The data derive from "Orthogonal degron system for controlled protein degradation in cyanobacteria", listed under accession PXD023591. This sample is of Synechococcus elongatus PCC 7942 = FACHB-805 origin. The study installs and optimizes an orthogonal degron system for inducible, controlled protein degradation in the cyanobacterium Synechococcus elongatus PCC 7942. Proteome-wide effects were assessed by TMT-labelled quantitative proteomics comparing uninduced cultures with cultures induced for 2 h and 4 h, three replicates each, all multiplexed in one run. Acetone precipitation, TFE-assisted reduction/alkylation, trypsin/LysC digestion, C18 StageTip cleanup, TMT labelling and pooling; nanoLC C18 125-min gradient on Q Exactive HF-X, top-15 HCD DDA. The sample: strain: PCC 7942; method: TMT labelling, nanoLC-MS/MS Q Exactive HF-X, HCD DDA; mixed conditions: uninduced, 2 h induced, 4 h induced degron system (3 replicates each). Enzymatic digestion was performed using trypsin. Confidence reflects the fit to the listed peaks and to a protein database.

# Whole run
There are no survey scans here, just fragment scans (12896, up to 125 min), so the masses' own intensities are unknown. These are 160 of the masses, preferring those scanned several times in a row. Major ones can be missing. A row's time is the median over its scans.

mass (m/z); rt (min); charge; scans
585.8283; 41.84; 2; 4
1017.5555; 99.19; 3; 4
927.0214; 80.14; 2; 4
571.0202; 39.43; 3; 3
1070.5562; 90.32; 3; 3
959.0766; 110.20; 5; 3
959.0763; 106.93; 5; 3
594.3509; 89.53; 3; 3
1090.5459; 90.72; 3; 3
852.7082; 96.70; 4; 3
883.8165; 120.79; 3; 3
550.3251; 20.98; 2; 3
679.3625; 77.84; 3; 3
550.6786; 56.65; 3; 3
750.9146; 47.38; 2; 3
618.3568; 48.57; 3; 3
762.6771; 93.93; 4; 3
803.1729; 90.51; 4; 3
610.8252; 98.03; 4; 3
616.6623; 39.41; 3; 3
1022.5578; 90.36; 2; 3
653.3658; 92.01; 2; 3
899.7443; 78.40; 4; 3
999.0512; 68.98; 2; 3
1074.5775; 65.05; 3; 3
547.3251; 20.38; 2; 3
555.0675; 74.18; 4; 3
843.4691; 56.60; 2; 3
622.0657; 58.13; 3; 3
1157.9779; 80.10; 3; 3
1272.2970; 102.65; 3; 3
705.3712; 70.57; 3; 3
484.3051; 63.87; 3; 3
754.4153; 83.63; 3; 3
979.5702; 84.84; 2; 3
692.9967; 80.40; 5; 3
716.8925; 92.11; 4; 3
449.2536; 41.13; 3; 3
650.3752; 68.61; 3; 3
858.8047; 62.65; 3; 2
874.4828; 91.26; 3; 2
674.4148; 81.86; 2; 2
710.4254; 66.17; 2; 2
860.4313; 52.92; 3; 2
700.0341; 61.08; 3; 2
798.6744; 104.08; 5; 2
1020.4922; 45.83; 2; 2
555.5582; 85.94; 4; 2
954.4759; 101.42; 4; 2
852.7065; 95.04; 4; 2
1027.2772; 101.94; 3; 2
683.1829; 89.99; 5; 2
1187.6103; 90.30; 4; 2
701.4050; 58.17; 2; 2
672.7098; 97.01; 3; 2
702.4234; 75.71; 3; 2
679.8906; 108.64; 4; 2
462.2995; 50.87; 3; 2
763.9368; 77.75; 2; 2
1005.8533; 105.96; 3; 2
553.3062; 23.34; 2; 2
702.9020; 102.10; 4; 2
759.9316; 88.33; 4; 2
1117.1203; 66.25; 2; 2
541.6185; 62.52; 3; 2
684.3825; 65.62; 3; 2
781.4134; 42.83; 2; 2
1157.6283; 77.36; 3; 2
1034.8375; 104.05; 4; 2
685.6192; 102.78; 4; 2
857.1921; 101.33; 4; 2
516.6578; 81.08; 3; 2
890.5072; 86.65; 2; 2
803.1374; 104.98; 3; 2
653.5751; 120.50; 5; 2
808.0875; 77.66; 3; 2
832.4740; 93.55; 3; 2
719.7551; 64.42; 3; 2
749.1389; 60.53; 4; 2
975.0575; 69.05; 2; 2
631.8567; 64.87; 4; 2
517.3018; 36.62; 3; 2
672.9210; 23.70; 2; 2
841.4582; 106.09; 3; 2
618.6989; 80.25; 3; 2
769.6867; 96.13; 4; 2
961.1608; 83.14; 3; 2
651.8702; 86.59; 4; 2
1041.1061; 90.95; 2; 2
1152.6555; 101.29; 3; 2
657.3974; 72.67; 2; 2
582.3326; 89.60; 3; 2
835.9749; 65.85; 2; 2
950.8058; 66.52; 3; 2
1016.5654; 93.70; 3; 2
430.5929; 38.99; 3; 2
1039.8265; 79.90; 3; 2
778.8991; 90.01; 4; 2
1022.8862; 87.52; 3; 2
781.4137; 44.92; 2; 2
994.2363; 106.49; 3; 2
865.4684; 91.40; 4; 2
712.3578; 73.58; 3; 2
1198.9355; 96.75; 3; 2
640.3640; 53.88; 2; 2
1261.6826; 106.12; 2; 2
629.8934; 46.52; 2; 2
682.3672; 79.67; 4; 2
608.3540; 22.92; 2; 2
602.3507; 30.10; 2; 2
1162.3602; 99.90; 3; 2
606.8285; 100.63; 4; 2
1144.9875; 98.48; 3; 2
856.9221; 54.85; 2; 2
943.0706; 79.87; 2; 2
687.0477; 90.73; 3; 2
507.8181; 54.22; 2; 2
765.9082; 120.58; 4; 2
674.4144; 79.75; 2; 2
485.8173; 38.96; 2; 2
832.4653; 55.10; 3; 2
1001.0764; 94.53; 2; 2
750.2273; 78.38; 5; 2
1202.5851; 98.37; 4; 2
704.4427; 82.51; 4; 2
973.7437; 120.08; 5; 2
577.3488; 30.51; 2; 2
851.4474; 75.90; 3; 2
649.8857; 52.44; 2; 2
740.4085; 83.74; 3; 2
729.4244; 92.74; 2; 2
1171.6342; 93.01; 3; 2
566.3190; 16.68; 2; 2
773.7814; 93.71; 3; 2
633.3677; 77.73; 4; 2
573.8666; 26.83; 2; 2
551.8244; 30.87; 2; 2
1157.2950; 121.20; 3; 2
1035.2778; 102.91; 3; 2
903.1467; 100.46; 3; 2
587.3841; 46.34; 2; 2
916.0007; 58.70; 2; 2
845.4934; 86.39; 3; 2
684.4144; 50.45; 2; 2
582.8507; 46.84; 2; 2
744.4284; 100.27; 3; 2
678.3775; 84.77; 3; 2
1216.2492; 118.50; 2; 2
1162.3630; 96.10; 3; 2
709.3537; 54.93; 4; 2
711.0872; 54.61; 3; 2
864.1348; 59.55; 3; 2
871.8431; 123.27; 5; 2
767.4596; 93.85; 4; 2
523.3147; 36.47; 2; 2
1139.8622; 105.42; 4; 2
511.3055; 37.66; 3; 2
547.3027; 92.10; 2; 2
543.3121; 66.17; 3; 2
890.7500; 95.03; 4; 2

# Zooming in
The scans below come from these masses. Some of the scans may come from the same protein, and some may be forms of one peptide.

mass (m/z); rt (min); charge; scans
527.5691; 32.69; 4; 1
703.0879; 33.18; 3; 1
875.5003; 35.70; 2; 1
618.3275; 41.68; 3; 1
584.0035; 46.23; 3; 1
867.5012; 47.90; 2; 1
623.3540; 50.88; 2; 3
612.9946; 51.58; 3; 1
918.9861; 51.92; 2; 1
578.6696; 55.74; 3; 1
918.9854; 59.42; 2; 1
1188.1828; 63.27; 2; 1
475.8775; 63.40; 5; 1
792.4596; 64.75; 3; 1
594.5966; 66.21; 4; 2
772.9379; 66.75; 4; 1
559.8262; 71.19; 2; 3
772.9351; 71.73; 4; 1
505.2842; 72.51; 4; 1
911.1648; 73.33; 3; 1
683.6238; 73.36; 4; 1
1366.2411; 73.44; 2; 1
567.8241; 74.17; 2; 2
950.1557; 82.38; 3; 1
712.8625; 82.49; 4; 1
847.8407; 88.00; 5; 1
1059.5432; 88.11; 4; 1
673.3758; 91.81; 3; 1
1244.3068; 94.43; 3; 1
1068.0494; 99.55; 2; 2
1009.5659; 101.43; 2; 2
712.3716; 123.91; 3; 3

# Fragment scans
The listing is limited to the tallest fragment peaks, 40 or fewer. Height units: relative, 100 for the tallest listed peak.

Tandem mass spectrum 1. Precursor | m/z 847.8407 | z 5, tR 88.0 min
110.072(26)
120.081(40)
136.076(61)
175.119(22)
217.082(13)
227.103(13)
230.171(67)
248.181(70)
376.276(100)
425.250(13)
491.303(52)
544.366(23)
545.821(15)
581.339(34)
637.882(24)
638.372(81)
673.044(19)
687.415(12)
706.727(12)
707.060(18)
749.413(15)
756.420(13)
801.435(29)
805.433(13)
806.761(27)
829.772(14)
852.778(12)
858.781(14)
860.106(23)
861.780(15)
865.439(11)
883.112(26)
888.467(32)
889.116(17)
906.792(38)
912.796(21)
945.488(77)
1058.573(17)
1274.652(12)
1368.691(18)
Peaks accounted for: 120.08: Imm-F, 136.08: Imm-Y, 217.08: int(SE), 230.17: cleaved tag, 376.28: y1, 425.25: b3++, 491.30: y2, 545.82: b6++, 581.34: b7++, 637.88: b8++, 638.37: y3, 687.42: b9++, 801.44: y4, 888.47: y5, 945.49: y6, 1058.57: y7, 1274.65: y9
Call: [TMT6plex]-M[Oxidation]K[TMT6plex]DAAVAIVSDRNGITQGDC[Carbamidomethyl]SAIISELGSYFDK[TMT6plex] (fairly confident)
Protein: C-phycocyanin beta subunit (cpcB1, P06539) (or a close relative)

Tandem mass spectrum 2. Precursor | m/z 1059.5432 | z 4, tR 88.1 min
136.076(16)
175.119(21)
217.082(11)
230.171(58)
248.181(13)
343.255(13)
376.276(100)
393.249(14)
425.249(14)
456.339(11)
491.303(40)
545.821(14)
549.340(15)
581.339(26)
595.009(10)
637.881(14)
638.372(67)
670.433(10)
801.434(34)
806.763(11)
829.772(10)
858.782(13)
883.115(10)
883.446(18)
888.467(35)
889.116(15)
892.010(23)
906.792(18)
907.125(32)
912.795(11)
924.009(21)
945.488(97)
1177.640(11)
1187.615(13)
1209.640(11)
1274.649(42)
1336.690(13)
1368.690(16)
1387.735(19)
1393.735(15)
Same neutral mass as scan 1, at another charge and at about the same time. Shared peaks include scan 1's b8++, y1, y2, y3, y4, y5, y6 and y9.
Peaks accounted for: 136.08: Imm-Y, 217.08: int(SE), 230.17: cleaved tag, 376.28: y1, 425.25: b3++, 491.30: y2, 545.82: b6++, 581.34: b7++, 637.88: b8++, 638.37: y3, 801.43: y4, 888.47: y5, 945.49: y6, 1187.62: y8, 1274.65: y9, 1387.74: y10
Call: [TMT6plex]-M[Oxidation]K[TMT6plex]DAAVAIVSDRNGITQGDC[Carbamidomethyl]SAIISELGSYFDK[TMT6plex] (fairly confident)
Protein: C-phycocyanin beta subunit (cpcB1, P06539) (or a close relative)

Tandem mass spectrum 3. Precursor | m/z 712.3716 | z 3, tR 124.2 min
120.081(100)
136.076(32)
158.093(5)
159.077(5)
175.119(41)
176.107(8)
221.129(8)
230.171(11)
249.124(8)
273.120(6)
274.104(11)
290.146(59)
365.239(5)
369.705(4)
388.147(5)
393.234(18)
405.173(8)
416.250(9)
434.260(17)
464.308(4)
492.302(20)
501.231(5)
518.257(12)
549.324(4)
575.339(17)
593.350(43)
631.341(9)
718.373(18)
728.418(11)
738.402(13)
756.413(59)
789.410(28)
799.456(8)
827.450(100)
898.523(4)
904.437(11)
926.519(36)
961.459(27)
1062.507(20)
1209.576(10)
Peaks accounted for: 120.08: Imm-F, 136.08: Imm-Y, 158.09: y1-NH3, 159.08: int(TG), 175.12: y1, 221.13: int(FT-CO), 230.17: cleaved tag, 249.12: int(FT), 273.12: y2-NH3, 274.10: int(TGD), 290.15: y2, 365.24: a1, 388.15: y3-NH3, 393.23: b1, 405.17: y3, 464.31: a2, 492.30: b2, 501.23: y4-NH3, 518.26: y4, 575.34: b3-H2O, 593.35: b3, 631.34: y5, 718.37: y6, 728.42: a4, 738.40: b4-H2O, 756.41: b4, 789.41: y7, 799.46: a5, 827.45: b5, 898.52: a6, 904.44: y8, 926.52: b6, 961.46: y9, 1062.51: y10, 1209.58: y11
Call: [TMT6plex]-YVTYAVFTGDASILDDR (confident)
Protein: C-phycocyanin beta subunit (cpcB1, P06539) (or a close relative)

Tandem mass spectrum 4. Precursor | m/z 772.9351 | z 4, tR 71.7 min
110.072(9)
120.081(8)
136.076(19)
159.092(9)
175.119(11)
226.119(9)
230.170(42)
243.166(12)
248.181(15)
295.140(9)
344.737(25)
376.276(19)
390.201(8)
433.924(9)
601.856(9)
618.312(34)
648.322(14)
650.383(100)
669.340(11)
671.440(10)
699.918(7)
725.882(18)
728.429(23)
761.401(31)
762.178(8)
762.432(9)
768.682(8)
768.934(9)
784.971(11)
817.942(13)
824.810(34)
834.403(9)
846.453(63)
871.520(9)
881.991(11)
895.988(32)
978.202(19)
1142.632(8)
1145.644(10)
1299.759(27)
Peaks accounted for: 136.08: Imm-Y, 226.12: int(PGA), 230.17: cleaved tag, 344.74: y4++, 376.28: y1, 390.20: b1, 433.92: y11+++, 601.86: y10++, 650.38: y11++, 671.44: y4-NH3, 699.92: y12++, 728.43: y13++, 768.68: p-NH3++++, 768.93: p-NH3++++ isotope, 784.97: y14++, 824.81: y22+++, 871.52: y6-NH3, 1299.76: y11
Call: [TMT6plex]-C[Carbamidomethyl]LNGLRETYLALGVPGASVAEGVRK[TMT6plex] (fairly confident)
Protein: C-phycocyanin beta subunit (cpcB1, P06539) (or a close relative)

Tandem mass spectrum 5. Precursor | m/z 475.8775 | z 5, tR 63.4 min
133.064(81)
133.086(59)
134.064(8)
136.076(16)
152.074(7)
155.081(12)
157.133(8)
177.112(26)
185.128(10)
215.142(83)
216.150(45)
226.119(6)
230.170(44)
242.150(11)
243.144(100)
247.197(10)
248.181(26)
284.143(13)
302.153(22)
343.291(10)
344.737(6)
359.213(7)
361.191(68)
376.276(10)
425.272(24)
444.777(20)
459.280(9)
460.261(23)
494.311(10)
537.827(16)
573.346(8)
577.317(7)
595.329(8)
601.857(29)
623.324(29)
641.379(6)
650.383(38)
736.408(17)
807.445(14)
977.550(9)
Compared with scan 4, this peptide measures about 713.36 Da lighter. The peaks in common include that scan's y1, y4++, y10++ and y11++.
Peaks accounted for: 136.08: Imm-Y, 226.12: int(PGA), 230.17: cleaved tag, 242.15: int(ALG), 344.74: y4++, 359.21: b1, 376.28: y1, 444.78: y6++, 460.26: b2, 494.31: y7++, 537.83: y8++, 573.35: y9++, 595.33: a3, 601.86: y10++, 623.32: b3, 641.38: y11-H2O++, 650.38: y11++, 736.41: b4, 807.45: b5, 977.55: b7
Call: [TMT6plex]-ETYLALGVPGASVAEGVRK[TMT6plex] (confident)
Protein: C-phycocyanin beta subunit (cpcB1, P06539) (or a close relative)

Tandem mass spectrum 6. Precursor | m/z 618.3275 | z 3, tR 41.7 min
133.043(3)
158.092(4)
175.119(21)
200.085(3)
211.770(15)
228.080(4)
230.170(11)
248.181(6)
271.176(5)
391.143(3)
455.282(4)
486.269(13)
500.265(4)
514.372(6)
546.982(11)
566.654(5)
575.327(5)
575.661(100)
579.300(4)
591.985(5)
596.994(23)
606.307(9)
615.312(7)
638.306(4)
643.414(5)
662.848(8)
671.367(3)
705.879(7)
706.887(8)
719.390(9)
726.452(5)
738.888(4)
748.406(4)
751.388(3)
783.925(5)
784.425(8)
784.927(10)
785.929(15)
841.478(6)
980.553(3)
Peaks accounted for: 133.04: Imm-C(cam), 158.09: y1-NH3, 175.12: y1, 230.17: cleaved tag, 271.18: y2-NH3, 455.28: b3-CH4SO, 514.37: y4, 596.99: p-CH4SO+++, 615.31: b4-CH4SO, 643.41: y5, 706.89: y12-CH4SO++, 726.45: y6-CH4SO, 738.89: y12++, 841.48: y7-CH4SO
Call: [TMT6plex]-M[Oxidation]AAC[Carbamidomethyl]LRDM[Oxidation]EIILR (fairly confident)
Protein: C-phycocyanin beta subunit (cpcB1, P06539) (or a close relative)

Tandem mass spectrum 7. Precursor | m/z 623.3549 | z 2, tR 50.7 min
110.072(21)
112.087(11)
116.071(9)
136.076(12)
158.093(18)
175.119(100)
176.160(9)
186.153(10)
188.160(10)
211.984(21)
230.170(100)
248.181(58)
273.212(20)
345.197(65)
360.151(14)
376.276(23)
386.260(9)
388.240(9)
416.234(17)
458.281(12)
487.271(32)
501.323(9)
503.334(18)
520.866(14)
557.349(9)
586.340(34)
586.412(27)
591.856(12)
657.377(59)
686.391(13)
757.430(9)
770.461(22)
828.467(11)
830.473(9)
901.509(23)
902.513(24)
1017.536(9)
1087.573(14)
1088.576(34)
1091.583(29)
Peaks accounted for: 112.09: Imm-R-NH3, 158.09: y1-NH3, 175.12: y1, 230.17: cleaved tag, 345.20: b1, 360.15: y3-NH3, 388.24: a2, 416.23: b2, 487.27: b3, 586.34: b4, 657.38: b5, 770.46: b6, 830.47: y8, 901.51: y9, 902.51: y9 isotope
Call: [TMT6plex]-DAAVAIVSDR (confident)
Protein: C-phycocyanin beta subunit (cpcB1, P06539) (or a close relative)
Likely co-fragmented peptide: [TMT6plex]-DLVEAAPK[TMT6plex]PIK[TMT6plex], 3+, precursor 623.40. Ions: 376.28: y1, 458.28: b2, 557.35: b3, 586.41: y3, 686.39: b4, 757.43: b5, 828.47: b6

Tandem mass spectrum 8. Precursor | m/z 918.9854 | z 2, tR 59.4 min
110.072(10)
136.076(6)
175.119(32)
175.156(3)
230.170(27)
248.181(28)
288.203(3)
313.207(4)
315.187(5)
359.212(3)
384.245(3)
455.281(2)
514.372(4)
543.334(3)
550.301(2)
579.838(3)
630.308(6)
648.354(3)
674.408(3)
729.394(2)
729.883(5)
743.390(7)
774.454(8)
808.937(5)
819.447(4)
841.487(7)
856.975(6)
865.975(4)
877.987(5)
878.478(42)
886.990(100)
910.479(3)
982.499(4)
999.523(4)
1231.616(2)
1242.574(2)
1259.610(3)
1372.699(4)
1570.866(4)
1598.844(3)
Peaks accounted for: 175.12: y1, 230.17: cleaved tag, 288.20: y2, 384.25: b2-CH4SO, 455.28: b3-CH4SO, 514.37: y4, 579.84: y9++, 774.45: y6, 886.99: p-CH4SO++, 910.48: p-NH3++, 999.52: b7-CH4SO, 1259.61: b9-CH4SO, 1372.70: y11-NH3
Call: [TMT6plex]-M[Oxidation]AAC[Carbamidomethyl]LRDMEIILR (fairly confident)
Protein: C-phycocyanin beta subunit (cpcB1, P06539) (or a close relative)

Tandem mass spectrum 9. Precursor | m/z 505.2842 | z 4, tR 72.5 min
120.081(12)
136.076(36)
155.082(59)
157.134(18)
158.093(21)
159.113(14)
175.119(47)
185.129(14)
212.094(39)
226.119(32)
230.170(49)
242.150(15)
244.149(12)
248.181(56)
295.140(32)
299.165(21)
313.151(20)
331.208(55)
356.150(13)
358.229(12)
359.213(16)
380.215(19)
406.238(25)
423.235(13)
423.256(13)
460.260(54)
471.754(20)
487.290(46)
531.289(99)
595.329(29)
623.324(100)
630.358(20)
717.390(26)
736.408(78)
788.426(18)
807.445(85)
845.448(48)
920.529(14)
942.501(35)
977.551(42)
Compared with scan 5, the neutral mass is about 357.24 Da lighter. Shared peaks include scan 5's b1, b2, b3, b4, b5 and b7. Moved by the same mass, divided by the ion's charge: that scan's y11++ to 471.75 (y10++ here).
Peaks accounted for: 136.08: Imm-Y, 155.08: int(PG), 157.13: int(LA-CO), 158.09: y1-NH3, 175.12: y1, 185.13: int(LA), 226.12: int(PGA), 230.17: cleaved tag, 242.15: int(ALG), 313.15: int(PGAS), 331.21: y3, 359.21: b1, 460.26: b2, 471.75: y10++, 531.29: y5, 595.33: a3, 623.32: b3, 630.36: y6, 717.39: y7, 736.41: b4, 788.43: y8, 807.45: b5, 845.45: y9, 920.53: b6, 942.50: y10, 977.55: b7
Call: [TMT6plex]-ETYLALGVPGASVAEGVR (confident)
Protein: C-phycocyanin beta subunit (cpcB1, P06539) (or a close relative)

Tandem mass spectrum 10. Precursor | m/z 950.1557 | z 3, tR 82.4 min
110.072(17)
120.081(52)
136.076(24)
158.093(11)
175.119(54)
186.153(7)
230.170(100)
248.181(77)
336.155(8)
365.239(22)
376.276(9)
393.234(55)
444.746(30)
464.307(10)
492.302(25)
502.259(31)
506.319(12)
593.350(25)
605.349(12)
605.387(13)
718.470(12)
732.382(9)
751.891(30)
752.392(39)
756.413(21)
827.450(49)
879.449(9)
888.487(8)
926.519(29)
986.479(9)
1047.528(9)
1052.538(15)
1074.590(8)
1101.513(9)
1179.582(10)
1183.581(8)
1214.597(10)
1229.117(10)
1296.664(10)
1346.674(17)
Against scan 3, this peptide measures about 713.35 Da heavier. Shared peaks include that scan's b1, b2, b3, b4, b5, b6 and y1.
Peaks accounted for: 120.08: Imm-F, 136.08: Imm-Y, 158.09: y1-NH3, 175.12: y1, 230.17: cleaved tag, 336.16: int(TYA), 365.24: a1, 393.23: b1, 444.75: y7++, 464.31: a2, 492.30: b2, 502.26: y8++, 593.35: b3, 732.38: y6, 751.89: y13++, 752.39: y13++ isotope, 756.41: b4, 827.45: b5, 888.49: y7, 926.52: b6, 986.48: y8-NH3, 1101.51: y9-NH3, 1214.60: y10-NH3, 1346.67: b10
Call: [TMT6plex]-YVTYAVFTGDASILDDRC[Carbamidomethyl]LNGLR (confident)
Protein: C-phycocyanin beta subunit (cpcB1, P06539) (or a close relative)
Likely co-fragmented peptide: [TMT6plex]-YLVLMPYSSGVSLSR, 2+, precursor 951.02. Ions: 506.32: b2, 605.39: b3, 718.47: b4, 1052.54: y10, 1183.58: y11, 1296.66: y12

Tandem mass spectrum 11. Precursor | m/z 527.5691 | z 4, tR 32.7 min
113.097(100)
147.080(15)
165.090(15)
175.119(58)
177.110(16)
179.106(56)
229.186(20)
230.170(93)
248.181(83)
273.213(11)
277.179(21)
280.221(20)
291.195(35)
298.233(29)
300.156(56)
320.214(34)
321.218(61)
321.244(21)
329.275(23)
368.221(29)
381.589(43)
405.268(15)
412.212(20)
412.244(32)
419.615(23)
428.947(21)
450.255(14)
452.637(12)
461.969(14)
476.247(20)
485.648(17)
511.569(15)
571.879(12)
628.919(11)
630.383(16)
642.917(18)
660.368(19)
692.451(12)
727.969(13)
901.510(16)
Peaks accounted for: 175.12: y1, 230.17: cleaved tag, 476.25: y4, 511.57: p-CH4SO++++, 630.38: b5-H2O++, 660.37: y6, 901.51: y9
Call: [TMT6plex]-K[TMT6plex]M[Oxidation]K[TMT6plex]DAAVAIVSDR (fairly confident)
Protein: C-phycocyanin beta subunit (cpcB1, P06539) (or a close relative)

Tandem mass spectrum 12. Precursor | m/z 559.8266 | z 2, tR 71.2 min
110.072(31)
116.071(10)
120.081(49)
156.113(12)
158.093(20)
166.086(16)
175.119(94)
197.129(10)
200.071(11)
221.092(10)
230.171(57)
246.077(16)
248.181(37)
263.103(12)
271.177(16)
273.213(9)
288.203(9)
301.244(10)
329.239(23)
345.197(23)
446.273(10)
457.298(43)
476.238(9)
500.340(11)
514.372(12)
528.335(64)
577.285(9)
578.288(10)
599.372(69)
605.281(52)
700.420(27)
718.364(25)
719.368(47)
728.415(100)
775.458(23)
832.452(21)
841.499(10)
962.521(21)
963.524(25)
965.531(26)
Compared with scan 8, the neutral mass is about 718.32 Da lighter. Recurring here: scan 8's y1, y2 and y4.
Peaks accounted for: 158.09: y1-NH3, 175.12: y1, 230.17: cleaved tag, 271.18: y2-NH3, 288.20: y2, 345.20: b1, 476.24: b2, 514.37: y4, 577.29: a3, 605.28: b3, 718.36: b4
Call: [TMT6plex]-DMEIILR (confident)
Protein: C-phycocyanin beta subunit (cpcB1, P06539) (or a close relative)

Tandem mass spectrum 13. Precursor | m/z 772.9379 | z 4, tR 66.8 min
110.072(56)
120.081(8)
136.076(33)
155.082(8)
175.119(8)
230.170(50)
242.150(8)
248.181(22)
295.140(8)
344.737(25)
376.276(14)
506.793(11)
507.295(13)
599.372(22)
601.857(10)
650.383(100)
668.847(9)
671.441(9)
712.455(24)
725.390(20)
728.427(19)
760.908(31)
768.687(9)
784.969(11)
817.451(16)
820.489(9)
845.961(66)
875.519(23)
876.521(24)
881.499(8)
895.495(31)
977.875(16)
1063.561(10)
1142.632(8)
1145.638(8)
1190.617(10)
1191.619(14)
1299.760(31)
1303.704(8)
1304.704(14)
The same precursor as scan 4, but 5 min earlier. Shared peaks include that scan's y1, y4++, y10++, y11, y11++, y13++ and y14++.
Peaks accounted for: 136.08: Imm-Y, 155.08: int(PG), 230.17: cleaved tag, 242.15: int(ALG), 344.74: y4++, 376.28: y1, 601.86: y10++, 650.38: y11++, 668.85: b9++, 671.44: y4-NH3, 725.39: b10++, 728.43: y13++, 760.91: b11++, 768.69: p-NH3++++, 784.97: y14++, 817.45: b12++, 820.49: y15++, 845.96: b13++, 895.50: b14++, 1299.76: y11
Call: [TMT6plex]-C[Carbamidomethyl]LNGLRETYLALGVPGASVAEGVRK[TMT6plex] (fairly confident)
Protein: C-phycocyanin beta subunit (cpcB1, P06539) (or a close relative)
Likely co-fragmented peptide: [TMT6plex]-LQQIYHLQLQERPSFVS, 3+, precursor 772.43. Ions: 599.37: b3, 712.46: b4, 875.52: b5, 1190.62: y10, 1303.70: y11

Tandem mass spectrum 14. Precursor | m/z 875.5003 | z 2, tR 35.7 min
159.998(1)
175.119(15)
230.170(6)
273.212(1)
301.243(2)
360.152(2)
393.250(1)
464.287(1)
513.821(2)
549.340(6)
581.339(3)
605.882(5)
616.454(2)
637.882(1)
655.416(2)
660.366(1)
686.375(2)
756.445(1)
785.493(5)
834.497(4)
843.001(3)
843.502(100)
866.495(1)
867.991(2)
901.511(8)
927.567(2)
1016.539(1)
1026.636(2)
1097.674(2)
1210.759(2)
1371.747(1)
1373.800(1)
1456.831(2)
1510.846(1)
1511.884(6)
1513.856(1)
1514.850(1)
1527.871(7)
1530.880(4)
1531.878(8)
Compared with scan 11, the neutral mass is about 357.26 Da lighter. Shared peaks include that scan's y1, y6 and y9.
Peaks accounted for: 175.12: y1, 230.17: cleaved tag, 360.15: y3-NH3, 581.34: b7++, 637.88: b8++, 660.37: y6, 785.49: b3-CH4SO, 843.50: p-CH4SO++, 866.50: p-H2O++, 901.51: y9, 927.57: b5-CH4SO, 1016.54: y10, 1026.64: b6-CH4SO, 1097.67: b7-CH4SO, 1210.76: b8-CH4SO, 1511.88: b11-CH4SO
Call: [TMT6plex]-M[Oxidation]K[TMT6plex]DAAVAIVSDR (confident)
Protein: C-phycocyanin beta subunit (cpcB1, P06539) (or a close relative)

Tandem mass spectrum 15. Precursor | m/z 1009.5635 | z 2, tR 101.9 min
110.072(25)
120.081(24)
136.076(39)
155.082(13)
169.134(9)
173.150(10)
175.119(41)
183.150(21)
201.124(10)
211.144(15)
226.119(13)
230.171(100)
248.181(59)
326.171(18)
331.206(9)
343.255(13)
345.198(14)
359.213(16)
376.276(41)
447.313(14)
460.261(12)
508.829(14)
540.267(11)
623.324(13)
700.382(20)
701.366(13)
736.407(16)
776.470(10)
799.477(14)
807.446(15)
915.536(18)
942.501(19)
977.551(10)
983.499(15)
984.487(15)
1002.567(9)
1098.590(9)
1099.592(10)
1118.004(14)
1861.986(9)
The same neutral mass as scan 9, at another charge, but 29 min later. The peaks in common include that scan's b2, b3, b4, b5, b7, y1, y3 and y10.
Peaks accounted for: 136.08: Imm-Y, 175.12: y1, 226.12: int(PGA), 230.17: cleaved tag, 331.21: y3, 359.21: b1, 460.26: b2, 623.32: b3, 736.41: b4, 807.45: b5, 942.50: y10, 977.55: b7, 1098.59: y12, 1099.59: y12 isotope
Call: [TMT6plex]-ETYLALGVPGASVAEGVR (confident)
Protein: C-phycocyanin beta subunit (cpcB1, P06539) (or a close relative)

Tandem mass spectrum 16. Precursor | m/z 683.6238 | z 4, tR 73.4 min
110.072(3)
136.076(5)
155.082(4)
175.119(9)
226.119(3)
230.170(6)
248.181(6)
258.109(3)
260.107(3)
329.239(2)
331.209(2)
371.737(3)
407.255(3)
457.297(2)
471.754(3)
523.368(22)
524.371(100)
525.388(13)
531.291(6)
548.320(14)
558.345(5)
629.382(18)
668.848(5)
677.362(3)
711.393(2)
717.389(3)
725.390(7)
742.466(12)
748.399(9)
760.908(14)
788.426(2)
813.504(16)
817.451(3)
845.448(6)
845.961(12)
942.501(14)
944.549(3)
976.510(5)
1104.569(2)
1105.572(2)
Relative to scan 13, the neutral mass is about 357.26 Da lighter. Shared peaks include that scan's b9++, b10++, b11++, b12++ and b13++. Moved by the same mass, divided by the ion's charge: scan 13's y11 to 942.50 (y10 here), y11++ to 471.75 (y10++ here).
Peaks accounted for: 136.08: Imm-Y, 175.12: y1, 226.12: int(PGA), 230.17: cleaved tag, 258.11: int(AEG), 331.21: y3, 471.75: y10++, 531.29: y5, 668.85: b9++, 717.39: y7, 725.39: b10++, 760.91: b11++, 788.43: y8, 817.45: b12++, 845.45: y9, 845.96: b13++, 942.50: y10
Call: [TMT6plex]-C[Carbamidomethyl]LNGLRETYLALGVPGASVAEGVR (confident)
Protein: C-phycocyanin beta subunit (cpcB1, P06539) (or a close relative)
Likely co-fragmented peptide: [TMT6plex]-VQTAIAMQEVAEPYIR, 3+, precursor 683.37. Ions: 457.30: b2, 548.32: y4, 558.35: b3, 629.38: b4, 677.36: y5, 742.47: b5, 748.40: y6, 813.50: b6, 944.55: b7, 976.51: y8, 1104.57: y9

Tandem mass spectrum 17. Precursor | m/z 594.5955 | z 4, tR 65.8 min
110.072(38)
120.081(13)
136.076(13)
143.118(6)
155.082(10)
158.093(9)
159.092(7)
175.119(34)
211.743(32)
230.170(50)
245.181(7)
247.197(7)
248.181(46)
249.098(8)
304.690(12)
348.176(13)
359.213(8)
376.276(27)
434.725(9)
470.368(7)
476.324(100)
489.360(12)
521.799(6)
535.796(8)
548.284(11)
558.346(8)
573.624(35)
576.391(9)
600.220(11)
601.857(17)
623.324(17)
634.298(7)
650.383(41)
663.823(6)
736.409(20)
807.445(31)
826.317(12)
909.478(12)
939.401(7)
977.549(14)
Same neutral mass as scan 5, in a different charge state, but 2 min later. Recurring here: that scan's b1, b3, b4, b5, b7, y1, y10++ and y11++.
Peaks accounted for: 136.08: Imm-Y, 230.17: cleaved tag, 359.21: b1, 376.28: y1, 601.86: y10++, 623.32: b3, 650.38: y11++, 736.41: b4, 807.45: b5, 977.55: b7
Call: [TMT6plex]-ETYLALGVPGASVAEGVRK[TMT6plex] (fairly confident)
Protein: C-phycocyanin beta subunit (cpcB1, P06539) (or a close relative)

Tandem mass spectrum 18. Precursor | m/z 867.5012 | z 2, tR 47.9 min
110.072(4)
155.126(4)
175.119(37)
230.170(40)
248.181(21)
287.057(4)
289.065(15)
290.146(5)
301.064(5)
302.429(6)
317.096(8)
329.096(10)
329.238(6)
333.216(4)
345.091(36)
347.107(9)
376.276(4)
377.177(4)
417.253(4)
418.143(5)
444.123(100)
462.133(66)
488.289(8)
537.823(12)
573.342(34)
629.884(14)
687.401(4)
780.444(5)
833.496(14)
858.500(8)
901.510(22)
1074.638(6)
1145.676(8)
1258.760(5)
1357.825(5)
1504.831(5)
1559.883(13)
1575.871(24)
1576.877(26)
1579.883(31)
Against scan 14, the neutral mass is about 16.00 Da lighter. Shared peaks include scan 14's y1 and y9. Shifted by that mass, divided by the ion's charge: that scan's b7++ to 573.34, b8++ to 629.88.
Peaks accounted for: 175.12: y1, 230.17: cleaved tag, 290.15: y2, 333.22: a1, 377.18: y3, 537.82: b6++, 573.34: b7++, 629.88: b8++, 687.40: y11++, 780.44: b11++, 833.50: b3, 858.50: p-H2O++, 901.51: y9, 1074.64: b6, 1145.68: b7, 1258.76: b8, 1357.83: b9, 1559.88: b11
Call: [TMT6plex]-MK[TMT6plex]DAAVAIVSDR (confident)
Protein: C-phycocyanin beta subunit (cpcB1, P06539) (or a close relative)

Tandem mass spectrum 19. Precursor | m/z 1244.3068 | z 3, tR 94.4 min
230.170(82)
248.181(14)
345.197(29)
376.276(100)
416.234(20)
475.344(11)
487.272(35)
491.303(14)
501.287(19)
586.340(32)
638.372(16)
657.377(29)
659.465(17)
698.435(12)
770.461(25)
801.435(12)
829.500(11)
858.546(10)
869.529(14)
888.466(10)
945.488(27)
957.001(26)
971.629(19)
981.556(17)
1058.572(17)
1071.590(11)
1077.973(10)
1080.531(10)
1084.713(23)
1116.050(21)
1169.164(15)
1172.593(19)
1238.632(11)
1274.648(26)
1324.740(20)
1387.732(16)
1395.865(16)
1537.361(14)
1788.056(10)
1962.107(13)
Compared with scan 7, the neutral mass is about 2485.20 Da heavier. Shared peaks include that scan's b1, b2, b3, b4, b5 and b6.
Peaks accounted for: 230.17: cleaved tag, 345.20: b1, 376.28: y1, 416.23: b2, 487.27: b3, 491.30: y2, 586.34: b4, 638.37: y3, 657.38: b5, 770.46: b6, 801.44: y4, 869.53: b7, 888.47: y5, 945.49: y6, 957.00: b17++, 1058.57: y7, 1071.59: b9, 1080.53: b19++, 1116.05: b20++, 1172.59: b21++, 1238.63: p-NH3+++, 1274.65: y9, 1387.73: y10
Call: [TMT6plex]-DAAVAIVSDRNGITQGDC[Carbamidomethyl]SAIISELGSYFDK[TMT6plex] (confident)
Protein: C-phycocyanin beta subunit (cpcB1, P06539) (or a close relative)

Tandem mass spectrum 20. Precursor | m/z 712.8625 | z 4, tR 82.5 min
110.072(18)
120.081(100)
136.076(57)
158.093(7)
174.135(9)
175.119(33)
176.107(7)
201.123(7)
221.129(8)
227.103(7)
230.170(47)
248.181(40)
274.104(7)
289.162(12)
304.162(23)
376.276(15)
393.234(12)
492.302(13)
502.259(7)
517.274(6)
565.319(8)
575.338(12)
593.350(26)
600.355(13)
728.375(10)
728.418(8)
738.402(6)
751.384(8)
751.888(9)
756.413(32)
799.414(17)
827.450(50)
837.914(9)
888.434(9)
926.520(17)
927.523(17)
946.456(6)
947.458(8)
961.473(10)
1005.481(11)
The same neutral mass as scan 10, in a different charge state and at about the same time. Recurring here: that scan's b2, b3, b4, b5, b6, y1, y8++ and y13++.
Peaks accounted for: 120.08: Imm-F, 136.08: Imm-Y, 158.09: y1-NH3, 175.12: y1, 201.12: int(VT), 230.17: cleaved tag, 274.10: int(TGD), 393.23: b1, 492.30: b2, 502.26: y8++, 575.34: b3-H2O, 593.35: b3, 728.42: a4, 738.40: b4-H2O, 751.89: y13++, 756.41: b4, 827.45: b5, 837.91: y15++, 888.43: y16++, 926.52: b6, 927.52: b6 isotope
Call: [TMT6plex]-YVTYAVFTGDASILDDRC[Carbamidomethyl]LNGLR (fairly confident)
Protein: C-phycocyanin beta subunit (cpcB1, P06539) (or a close relative)

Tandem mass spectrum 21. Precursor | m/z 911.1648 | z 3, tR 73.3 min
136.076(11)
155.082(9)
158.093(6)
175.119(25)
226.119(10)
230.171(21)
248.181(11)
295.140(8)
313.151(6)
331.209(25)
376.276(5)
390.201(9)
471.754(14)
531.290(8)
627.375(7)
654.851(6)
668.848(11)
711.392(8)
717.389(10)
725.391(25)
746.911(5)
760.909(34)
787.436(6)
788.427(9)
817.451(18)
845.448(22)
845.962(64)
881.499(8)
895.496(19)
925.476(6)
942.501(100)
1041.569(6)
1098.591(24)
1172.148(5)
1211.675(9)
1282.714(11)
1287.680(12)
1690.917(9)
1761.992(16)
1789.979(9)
Same neutral mass as scan 16, in a different charge state and at about the same time. Shared peaks include scan 16's y1, y3, y5, y7, y8, y9, y10 and y10++.
Peaks accounted for: 136.08: Imm-Y, 155.08: int(PG), 158.09: y1-NH3, 175.12: y1, 226.12: int(PGA), 230.17: cleaved tag, 313.15: int(PGAS), 331.21: y3, 390.20: b1, 471.75: y10++, 531.29: y5, 668.85: b9++, 717.39: y7, 725.39: b10++, 760.91: b11++, 787.44: b5, 788.43: y8, 817.45: b12++, 845.45: y9, 845.96: b13++, 895.50: b14++, 925.48: y10-NH3, 942.50: y10, 1041.57: y11, 1098.59: y12, 1211.68: y13, 1282.71: y14, 1690.92: b13, 1761.99: a14, 1789.98: b14
Call: [TMT6plex]-C[Carbamidomethyl]LNGLRETYLALGVPGASVAEGVR (confident)
Protein: C-phycocyanin beta subunit (cpcB1, P06539) (or a close relative)

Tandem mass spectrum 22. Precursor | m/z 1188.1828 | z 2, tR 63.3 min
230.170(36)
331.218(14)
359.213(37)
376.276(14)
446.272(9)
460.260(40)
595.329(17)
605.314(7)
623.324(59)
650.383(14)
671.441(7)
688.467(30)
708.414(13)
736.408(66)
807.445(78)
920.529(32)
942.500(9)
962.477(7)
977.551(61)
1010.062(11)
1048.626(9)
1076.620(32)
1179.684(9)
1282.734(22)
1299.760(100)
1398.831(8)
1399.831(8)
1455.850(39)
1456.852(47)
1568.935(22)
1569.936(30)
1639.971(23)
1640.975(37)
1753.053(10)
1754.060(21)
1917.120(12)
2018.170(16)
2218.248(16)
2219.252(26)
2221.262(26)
The same neutral mass as scan 5, at another charge and at about the same time. Recurring here: scan 5's b1, b2, b3, b4, b5, b7, y1 and y11++.
Peaks accounted for: 230.17: cleaved tag, 331.22: a1, 359.21: b1, 376.28: y1, 460.26: b2, 595.33: a3, 605.31: b3-H2O, 623.32: b3, 650.38: y11++, 671.44: y4-NH3, 688.47: y4, 708.41: a4, 736.41: b4, 807.45: b5, 920.53: b6, 977.55: b7, 1048.63: a8, 1076.62: b8, 1179.68: p-NH3++, 1282.73: y11-NH3, 1299.76: y11, 1398.83: y12, 1399.83: y12 isotope, 1455.85: y13, 1456.85: y13 isotope, 1568.94: y14, 1569.94: y14 isotope, 1639.97: y15, 1640.98: y15 isotope, 1753.05: y16
Call: [TMT6plex]-ETYLALGVPGASVAEGVRK[TMT6plex] (confident)
Protein: C-phycocyanin beta subunit (cpcB1, P06539) (or a close relative)

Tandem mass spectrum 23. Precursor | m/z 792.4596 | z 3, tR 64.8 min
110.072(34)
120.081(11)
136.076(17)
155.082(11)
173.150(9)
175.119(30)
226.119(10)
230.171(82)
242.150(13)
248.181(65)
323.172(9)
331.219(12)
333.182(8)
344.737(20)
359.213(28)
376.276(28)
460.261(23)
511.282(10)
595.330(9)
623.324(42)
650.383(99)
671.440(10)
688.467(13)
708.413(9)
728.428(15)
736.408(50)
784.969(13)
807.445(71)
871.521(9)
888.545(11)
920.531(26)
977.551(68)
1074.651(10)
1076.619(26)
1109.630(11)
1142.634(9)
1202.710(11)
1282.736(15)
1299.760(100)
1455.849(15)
The same neutral mass as scan 17, at another charge. Shared peaks include scan 17's b1, b3, b4, b5, b7, y1 and y11++.
Peaks accounted for: 136.08: Imm-Y, 155.08: int(PG), 226.12: int(PGA), 230.17: cleaved tag, 242.15: int(ALG), 331.22: a1, 344.74: y4++, 359.21: b1, 376.28: y1, 460.26: b2, 595.33: a3, 623.32: b3, 650.38: y11++, 671.44: y4-NH3, 688.47: y4, 708.41: a4, 728.43: y13++, 736.41: b4, 784.97: y14++, 807.45: b5, 871.52: y6-NH3, 888.55: y6, 920.53: b6, 977.55: b7, 1074.65: y8, 1076.62: b8, 1202.71: y10, 1282.74: y11-NH3, 1299.76: y11, 1455.85: y13
Call: [TMT6plex]-ETYLALGVPGASVAEGVRK[TMT6plex] (confident)
Protein: C-phycocyanin beta subunit (cpcB1, P06539) (or a close relative)

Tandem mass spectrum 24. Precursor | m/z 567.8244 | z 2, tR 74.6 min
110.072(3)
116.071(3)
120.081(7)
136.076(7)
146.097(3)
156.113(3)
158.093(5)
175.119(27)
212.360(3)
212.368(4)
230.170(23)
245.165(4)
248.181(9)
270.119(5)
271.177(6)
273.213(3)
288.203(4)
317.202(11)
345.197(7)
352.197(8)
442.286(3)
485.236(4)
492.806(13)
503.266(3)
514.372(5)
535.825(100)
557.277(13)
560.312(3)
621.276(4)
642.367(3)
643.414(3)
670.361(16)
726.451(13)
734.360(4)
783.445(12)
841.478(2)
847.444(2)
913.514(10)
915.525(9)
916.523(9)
Compared with scan 12, the neutral mass is about 16.00 Da heavier. The peaks in common include that scan's b1, y1, y2 and y4. Moved by the same mass: that scan's b3 to 621.28, b4 to 734.36.
Peaks accounted for: 158.09: y1-NH3, 175.12: y1, 230.17: cleaved tag, 271.18: y2-NH3, 288.20: y2, 317.20: a1, 345.20: b1, 514.37: y4, 535.83: p-CH4SO++, 557.28: b3-CH4SO, 621.28: b3, 643.41: y5, 670.36: b4-CH4SO, 726.45: y6-CH4SO, 734.36: b4, 783.45: b5-CH4SO, 847.44: b5
Call: [TMT6plex]-DM[Oxidation]EIILR (confident)
Protein: C-phycocyanin beta subunit (cpcB1, P06539) (or a close relative)

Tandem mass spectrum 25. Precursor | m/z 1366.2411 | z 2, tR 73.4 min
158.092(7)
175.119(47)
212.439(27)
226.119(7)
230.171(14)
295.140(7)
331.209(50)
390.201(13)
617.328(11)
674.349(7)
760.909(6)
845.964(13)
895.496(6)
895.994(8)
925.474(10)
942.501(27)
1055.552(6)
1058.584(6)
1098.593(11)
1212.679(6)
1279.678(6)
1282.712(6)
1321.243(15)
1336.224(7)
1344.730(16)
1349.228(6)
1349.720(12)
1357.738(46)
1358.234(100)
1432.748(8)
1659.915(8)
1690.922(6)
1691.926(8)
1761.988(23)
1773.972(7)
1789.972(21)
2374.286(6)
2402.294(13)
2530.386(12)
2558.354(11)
The same neutral mass as scan 16, at another charge and at about the same time. The peaks in common include that scan's b13++, y1, y3 and y10.
Peaks accounted for: 158.09: y1-NH3, 175.12: y1, 226.12: int(PGA), 230.17: cleaved tag, 331.21: y3, 390.20: b1, 617.33: b3, 674.35: b4, 845.96: b13++, 895.50: b14++, 895.99: b14++ isotope, 925.47: y10-NH3, 942.50: y10, 1055.55: b7-NH3, 1098.59: y12, 1282.71: y14, 1357.74: p-NH3++, 1358.23: p-NH3++ isotope, 1432.75: b10-NH3, 1659.92: y17, 1690.92: b13, 1691.93: b13 isotope, 1761.99: a14, 1789.97: b14
Call: [TMT6plex]-C[Carbamidomethyl]LNGLRETYLALGVPGASVAEGVR (fairly confident)
Protein: C-phycocyanin beta subunit (cpcB1, P06539) (or a close relative)

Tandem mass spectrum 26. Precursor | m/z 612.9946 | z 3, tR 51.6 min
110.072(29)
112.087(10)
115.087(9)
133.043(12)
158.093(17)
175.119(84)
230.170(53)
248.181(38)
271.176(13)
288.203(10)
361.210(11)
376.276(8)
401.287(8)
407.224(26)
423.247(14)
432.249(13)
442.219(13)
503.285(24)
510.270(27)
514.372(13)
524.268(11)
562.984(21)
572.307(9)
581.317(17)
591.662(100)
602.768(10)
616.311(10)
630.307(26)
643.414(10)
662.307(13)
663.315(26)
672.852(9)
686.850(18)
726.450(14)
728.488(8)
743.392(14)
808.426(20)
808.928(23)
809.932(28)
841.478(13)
The same neutral mass as scan 8, at another charge, but 8 min earlier. A modification may sit on another residue here, which would move the fragments between the two sites. Recurring here: scan 8's y1, y2 and y4.
Peaks accounted for: 112.09: Imm-R-NH3, 133.04: Imm-C(cam), 158.09: y1-NH3, 175.12: y1, 230.17: cleaved tag, 271.18: y2-NH3, 288.20: y2, 361.21: b1, 401.29: y3, 432.25: b2, 503.29: b3, 514.37: y4, 524.27: b7++, 591.66: p-CH4SO+++, 643.41: y5, 662.31: b9++, 663.32: b4, 726.45: y6-CH4SO, 841.48: y7-CH4SO
Call: [TMT6plex]-MAAC[Carbamidomethyl]LRDM[Oxidation]EIILR (confident)
Protein: C-phycocyanin beta subunit (cpcB1, P06539) (or a close relative)

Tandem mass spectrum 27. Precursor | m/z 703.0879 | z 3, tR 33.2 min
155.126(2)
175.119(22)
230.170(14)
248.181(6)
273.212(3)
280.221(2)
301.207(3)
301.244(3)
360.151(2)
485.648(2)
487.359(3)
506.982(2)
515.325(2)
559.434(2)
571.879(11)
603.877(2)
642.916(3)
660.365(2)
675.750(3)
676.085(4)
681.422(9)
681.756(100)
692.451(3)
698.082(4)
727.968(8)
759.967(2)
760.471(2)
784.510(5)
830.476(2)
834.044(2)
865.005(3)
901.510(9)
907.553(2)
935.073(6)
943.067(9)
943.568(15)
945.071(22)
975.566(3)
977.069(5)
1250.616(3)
Same neutral mass as scan 11, at another charge and at about the same time. Recurring here: scan 11's y1, y6 and y9.
Peaks accounted for: 175.12: y1, 230.17: cleaved tag, 360.15: y3-NH3, 559.43: a1, 603.88: b4++, 660.37: y6, 681.76: p-CH4SO+++, 759.97: b8++, 760.47: b8++ isotope, 830.48: y8, 901.51: y9
Call: [TMT6plex]-K[TMT6plex]M[Oxidation]K[TMT6plex]DAAVAIVSDR (fairly confident)
Protein: C-phycocyanin beta subunit (cpcB1, P06539) (or a close relative)

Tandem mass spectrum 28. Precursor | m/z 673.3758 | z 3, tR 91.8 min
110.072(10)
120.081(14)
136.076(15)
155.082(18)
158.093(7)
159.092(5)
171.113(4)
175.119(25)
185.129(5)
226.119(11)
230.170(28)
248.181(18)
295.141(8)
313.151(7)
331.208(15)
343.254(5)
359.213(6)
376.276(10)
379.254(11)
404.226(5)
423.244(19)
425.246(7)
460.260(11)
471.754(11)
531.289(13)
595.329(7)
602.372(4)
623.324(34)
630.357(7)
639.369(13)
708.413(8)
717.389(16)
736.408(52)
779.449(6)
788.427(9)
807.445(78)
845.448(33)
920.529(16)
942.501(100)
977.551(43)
Same neutral mass as scan 9, at another charge, but 19 min later. The peaks in common include scan 9's y3, y5, y6, y7, y8, y9, y10 and y10++.
Peaks accounted for: 136.08: Imm-Y, 155.08: int(PG), 158.09: y1-NH3, 171.11: int(LG), 175.12: y1, 185.13: int(LA), 226.12: int(PGA), 230.17: cleaved tag, 313.15: int(PGAS), 331.21: y3, 359.21: b1, 460.26: b2, 471.75: y10++, 531.29: y5, 595.33: a3, 623.32: b3, 630.36: y6, 708.41: a4, 717.39: y7, 736.41: b4, 779.45: a5, 788.43: y8, 807.45: b5, 845.45: y9, 920.53: b6, 942.50: y10, 977.55: b7
Call: [TMT6plex]-ETYLALGVPGASVAEGVR (confident)
Protein: C-phycocyanin beta subunit (cpcB1, P06539) (or a close relative)

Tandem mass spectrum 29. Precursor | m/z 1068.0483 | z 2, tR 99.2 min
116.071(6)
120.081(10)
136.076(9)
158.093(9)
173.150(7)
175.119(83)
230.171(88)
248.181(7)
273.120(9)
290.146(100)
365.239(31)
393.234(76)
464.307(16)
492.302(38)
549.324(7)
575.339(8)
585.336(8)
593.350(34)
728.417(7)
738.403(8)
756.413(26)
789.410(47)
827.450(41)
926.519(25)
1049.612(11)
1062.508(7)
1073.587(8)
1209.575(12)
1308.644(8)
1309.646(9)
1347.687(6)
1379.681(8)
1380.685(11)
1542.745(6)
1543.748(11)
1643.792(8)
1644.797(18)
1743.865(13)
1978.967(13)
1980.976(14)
Same neutral mass as scan 3, in a different charge state, but 25 min earlier. Shared peaks include scan 3's b4, b5, b6, y1, y2, y7, y10 and y11.
Peaks accounted for: 120.08: Imm-F, 136.08: Imm-Y, 158.09: y1-NH3, 175.12: y1, 230.17: cleaved tag, 273.12: y2-NH3, 290.15: y2, 365.24: a1, 393.23: b1, 464.31: a2, 492.30: b2, 575.34: b3-H2O, 593.35: b3, 728.42: a4, 738.40: b4-H2O, 756.41: b4, 789.41: y7, 827.45: b5, 926.52: b6, 1062.51: y10, 1073.59: b7, 1209.58: y11, 1308.64: y12, 1309.65: y12 isotope, 1379.68: y13, 1380.69: y13 isotope, 1542.75: y14, 1543.75: y14 isotope, 1643.79: y15
Call: [TMT6plex]-YVTYAVFTGDASILDDR (confident)
Protein: C-phycocyanin beta subunit (cpcB1, P06539) (or a close relative)

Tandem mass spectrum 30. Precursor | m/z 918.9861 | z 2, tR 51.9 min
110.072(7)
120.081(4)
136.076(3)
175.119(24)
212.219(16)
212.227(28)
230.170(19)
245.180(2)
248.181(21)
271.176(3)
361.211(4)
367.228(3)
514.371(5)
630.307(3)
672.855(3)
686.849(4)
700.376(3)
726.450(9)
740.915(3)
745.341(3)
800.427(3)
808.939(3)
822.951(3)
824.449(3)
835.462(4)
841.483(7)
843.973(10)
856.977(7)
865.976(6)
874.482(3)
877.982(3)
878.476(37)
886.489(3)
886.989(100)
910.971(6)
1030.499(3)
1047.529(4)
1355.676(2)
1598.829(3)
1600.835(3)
The same neutral mass as scan 26, at another charge and at about the same time. Recurring here: scan 26's b1, y1 and y4.
Peaks accounted for: 175.12: y1, 230.17: cleaved tag, 271.18: y2-NH3, 361.21: b1, 514.37: y4, 726.45: y6-CH4SO, 841.48: y7-CH4SO, 886.99: p-CH4SO++, 1030.50: b7-NH3, 1047.53: b7
Call: [TMT6plex]-MAAC[Carbamidomethyl]LRDM[Oxidation]EIILR (fairly confident)
Protein: C-phycocyanin beta subunit (cpcB1, P06539) (or a close relative)

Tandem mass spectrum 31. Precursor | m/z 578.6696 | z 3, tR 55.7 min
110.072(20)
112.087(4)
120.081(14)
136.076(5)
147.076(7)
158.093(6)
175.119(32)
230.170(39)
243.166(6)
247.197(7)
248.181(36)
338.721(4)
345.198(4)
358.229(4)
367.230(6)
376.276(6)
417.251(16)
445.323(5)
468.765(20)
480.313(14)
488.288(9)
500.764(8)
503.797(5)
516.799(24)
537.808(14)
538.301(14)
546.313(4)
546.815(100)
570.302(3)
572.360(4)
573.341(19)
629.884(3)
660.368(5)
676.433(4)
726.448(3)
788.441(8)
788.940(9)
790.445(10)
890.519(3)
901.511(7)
The same neutral mass as scan 18, at another charge, but 8 min later. The peaks in common include that scan's b7++, b8++, y1 and y9.
Peaks accounted for: 112.09: Imm-R-NH3, 158.09: y1-NH3, 175.12: y1, 230.17: cleaved tag, 417.25: b3++, 488.29: b5++, 573.34: b7++, 629.88: b8++, 660.37: y6, 901.51: y9
Call: [TMT6plex]-MK[TMT6plex]DAAVAIVSDR (confident)
Protein: C-phycocyanin beta subunit (cpcB1, P06539) (or a close relative)

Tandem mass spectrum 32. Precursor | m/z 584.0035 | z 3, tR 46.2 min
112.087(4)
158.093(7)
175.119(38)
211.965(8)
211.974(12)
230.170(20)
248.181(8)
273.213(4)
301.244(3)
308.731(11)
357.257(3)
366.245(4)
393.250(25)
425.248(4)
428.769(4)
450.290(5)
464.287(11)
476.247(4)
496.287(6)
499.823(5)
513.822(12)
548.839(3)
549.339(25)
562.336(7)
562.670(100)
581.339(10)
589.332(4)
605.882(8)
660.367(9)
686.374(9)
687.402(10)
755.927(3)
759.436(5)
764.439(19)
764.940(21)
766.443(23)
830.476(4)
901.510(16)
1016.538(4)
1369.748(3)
The same neutral mass as scan 14, at another charge, but 11 min later. Shared peaks include that scan's b7++, y1, y6, y9 and y10.
Peaks accounted for: 112.09: Imm-R-NH3, 158.09: y1-NH3, 175.12: y1, 230.17: cleaved tag, 425.25: b3++, 476.25: y4, 496.29: b5++, 562.67: p-CH4SO+++, 581.34: b7++, 589.33: y5, 660.37: y6, 759.44: y7, 830.48: y8, 901.51: y9, 1016.54: y10
Call: [TMT6plex]-M[Oxidation]K[TMT6plex]DAAVAIVSDR (confident)
Protein: C-phycocyanin beta subunit (cpcB1, P06539) (or a close relative)

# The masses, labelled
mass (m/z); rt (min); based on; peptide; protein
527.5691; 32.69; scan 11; [TMT6plex]-K[TMT6plex]M[Oxidation]K[TMT6plex]DAAVAIVSDR; cpcB1 (or a close relative)
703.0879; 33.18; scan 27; [TMT6plex]-K[TMT6plex]M[Oxidation]K[TMT6plex]DAAVAIVSDR; cpcB1 (or a close relative)
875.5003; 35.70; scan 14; [TMT6plex]-M[Oxidation]K[TMT6plex]DAAVAIVSDR; cpcB1 (or a close relative)
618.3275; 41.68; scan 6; [TMT6plex]-M[Oxidation]AAC[Carbamidomethyl]LRDM[Oxidation]EIILR; cpcB1 (or a close relative)
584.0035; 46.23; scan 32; [TMT6plex]-M[Oxidation]K[TMT6plex]DAAVAIVSDR; cpcB1 (or a close relative)
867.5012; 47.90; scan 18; [TMT6plex]-MK[TMT6plex]DAAVAIVSDR; cpcB1 (or a close relative)
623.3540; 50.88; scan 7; [TMT6plex]-DAAVAIVSDR; cpcB1 (or a close relative)
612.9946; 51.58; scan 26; [TMT6plex]-MAAC[Carbamidomethyl]LRDM[Oxidation]EIILR; cpcB1 (or a close relative)
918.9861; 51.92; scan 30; [TMT6plex]-MAAC[Carbamidomethyl]LRDM[Oxidation]EIILR; cpcB1 (or a close relative)
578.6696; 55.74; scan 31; [TMT6plex]-MK[TMT6plex]DAAVAIVSDR; cpcB1 (or a close relative)
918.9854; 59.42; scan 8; [TMT6plex]-M[Oxidation]AAC[Carbamidomethyl]LRDMEIILR; cpcB1 (or a close relative)
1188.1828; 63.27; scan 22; [TMT6plex]-ETYLALGVPGASVAEGVRK[TMT6plex]; cpcB1 (or a close relative)
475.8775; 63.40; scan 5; [TMT6plex]-ETYLALGVPGASVAEGVRK[TMT6plex]; cpcB1 (or a close relative)
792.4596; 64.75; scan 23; [TMT6plex]-ETYLALGVPGASVAEGVRK[TMT6plex]; cpcB1 (or a close relative)
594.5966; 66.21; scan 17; [TMT6plex]-ETYLALGVPGASVAEGVRK[TMT6plex]; cpcB1 (or a close relative)
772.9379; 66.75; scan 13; [TMT6plex]-C[Carbamidomethyl]LNGLRETYLALGVPGASVAEGVRK[TMT6plex]; cpcB1 (or a close relative)
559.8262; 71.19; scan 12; [TMT6plex]-DMEIILR; cpcB1 (or a close relative)
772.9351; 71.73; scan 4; [TMT6plex]-C[Carbamidomethyl]LNGLRETYLALGVPGASVAEGVRK[TMT6plex]; cpcB1 (or a close relative)
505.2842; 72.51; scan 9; [TMT6plex]-ETYLALGVPGASVAEGVR; cpcB1 (or a close relative)
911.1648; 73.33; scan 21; [TMT6plex]-C[Carbamidomethyl]LNGLRETYLALGVPGASVAEGVR; cpcB1 (or a close relative)
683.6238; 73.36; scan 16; [TMT6plex]-C[Carbamidomethyl]LNGLRETYLALGVPGASVAEGVR; cpcB1 (or a close relative)
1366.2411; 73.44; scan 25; [TMT6plex]-C[Carbamidomethyl]LNGLRETYLALGVPGASVAEGVR; cpcB1 (or a close relative)
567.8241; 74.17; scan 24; [TMT6plex]-DM[Oxidation]EIILR; cpcB1 (or a close relative)
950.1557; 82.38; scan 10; [TMT6plex]-YVTYAVFTGDASILDDRC[Carbamidomethyl]LNGLR; cpcB1 (or a close relative)
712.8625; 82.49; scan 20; [TMT6plex]-YVTYAVFTGDASILDDRC[Carbamidomethyl]LNGLR; cpcB1 (or a close relative)
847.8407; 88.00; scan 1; [TMT6plex]-M[Oxidation]K[TMT6plex]DAAVAIVSDRNGITQGDC[Carbamidomethyl]SAIISELGSYFDK[TMT6plex]; cpcB1 (or a close relative)
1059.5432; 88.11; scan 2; [TMT6plex]-M[Oxidation]K[TMT6plex]DAAVAIVSDRNGITQGDC[Carbamidomethyl]SAIISELGSYFDK[TMT6plex]; cpcB1 (or a close relative)
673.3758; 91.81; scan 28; [TMT6plex]-ETYLALGVPGASVAEGVR; cpcB1 (or a close relative)
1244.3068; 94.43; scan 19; [TMT6plex]-DAAVAIVSDRNGITQGDC[Carbamidomethyl]SAIISELGSYFDK[TMT6plex]; cpcB1 (or a close relative)
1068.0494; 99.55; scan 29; [TMT6plex]-YVTYAVFTGDASILDDR; cpcB1 (or a close relative)
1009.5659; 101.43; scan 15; [TMT6plex]-ETYLALGVPGASVAEGVR; cpcB1 (or a close relative)
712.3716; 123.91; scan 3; [TMT6plex]-YVTYAVFTGDASILDDR; cpcB1 (or a close relative)

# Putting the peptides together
- Scans 1, 2, 3, 4, 5, 6, 7, 8, 9, 10, 11, 12, 13, 14, 15, 16, 17, 18, 19, 20, 21, 22, 23, 24, 25, 26, 27, 28, 29, 30, 31 and 32: 13 peptides of C-phycocyanin beta subunit (cpcB1, P06539). These scans cover residues 80-167 of its 173 residues. Each could also come from a close relative.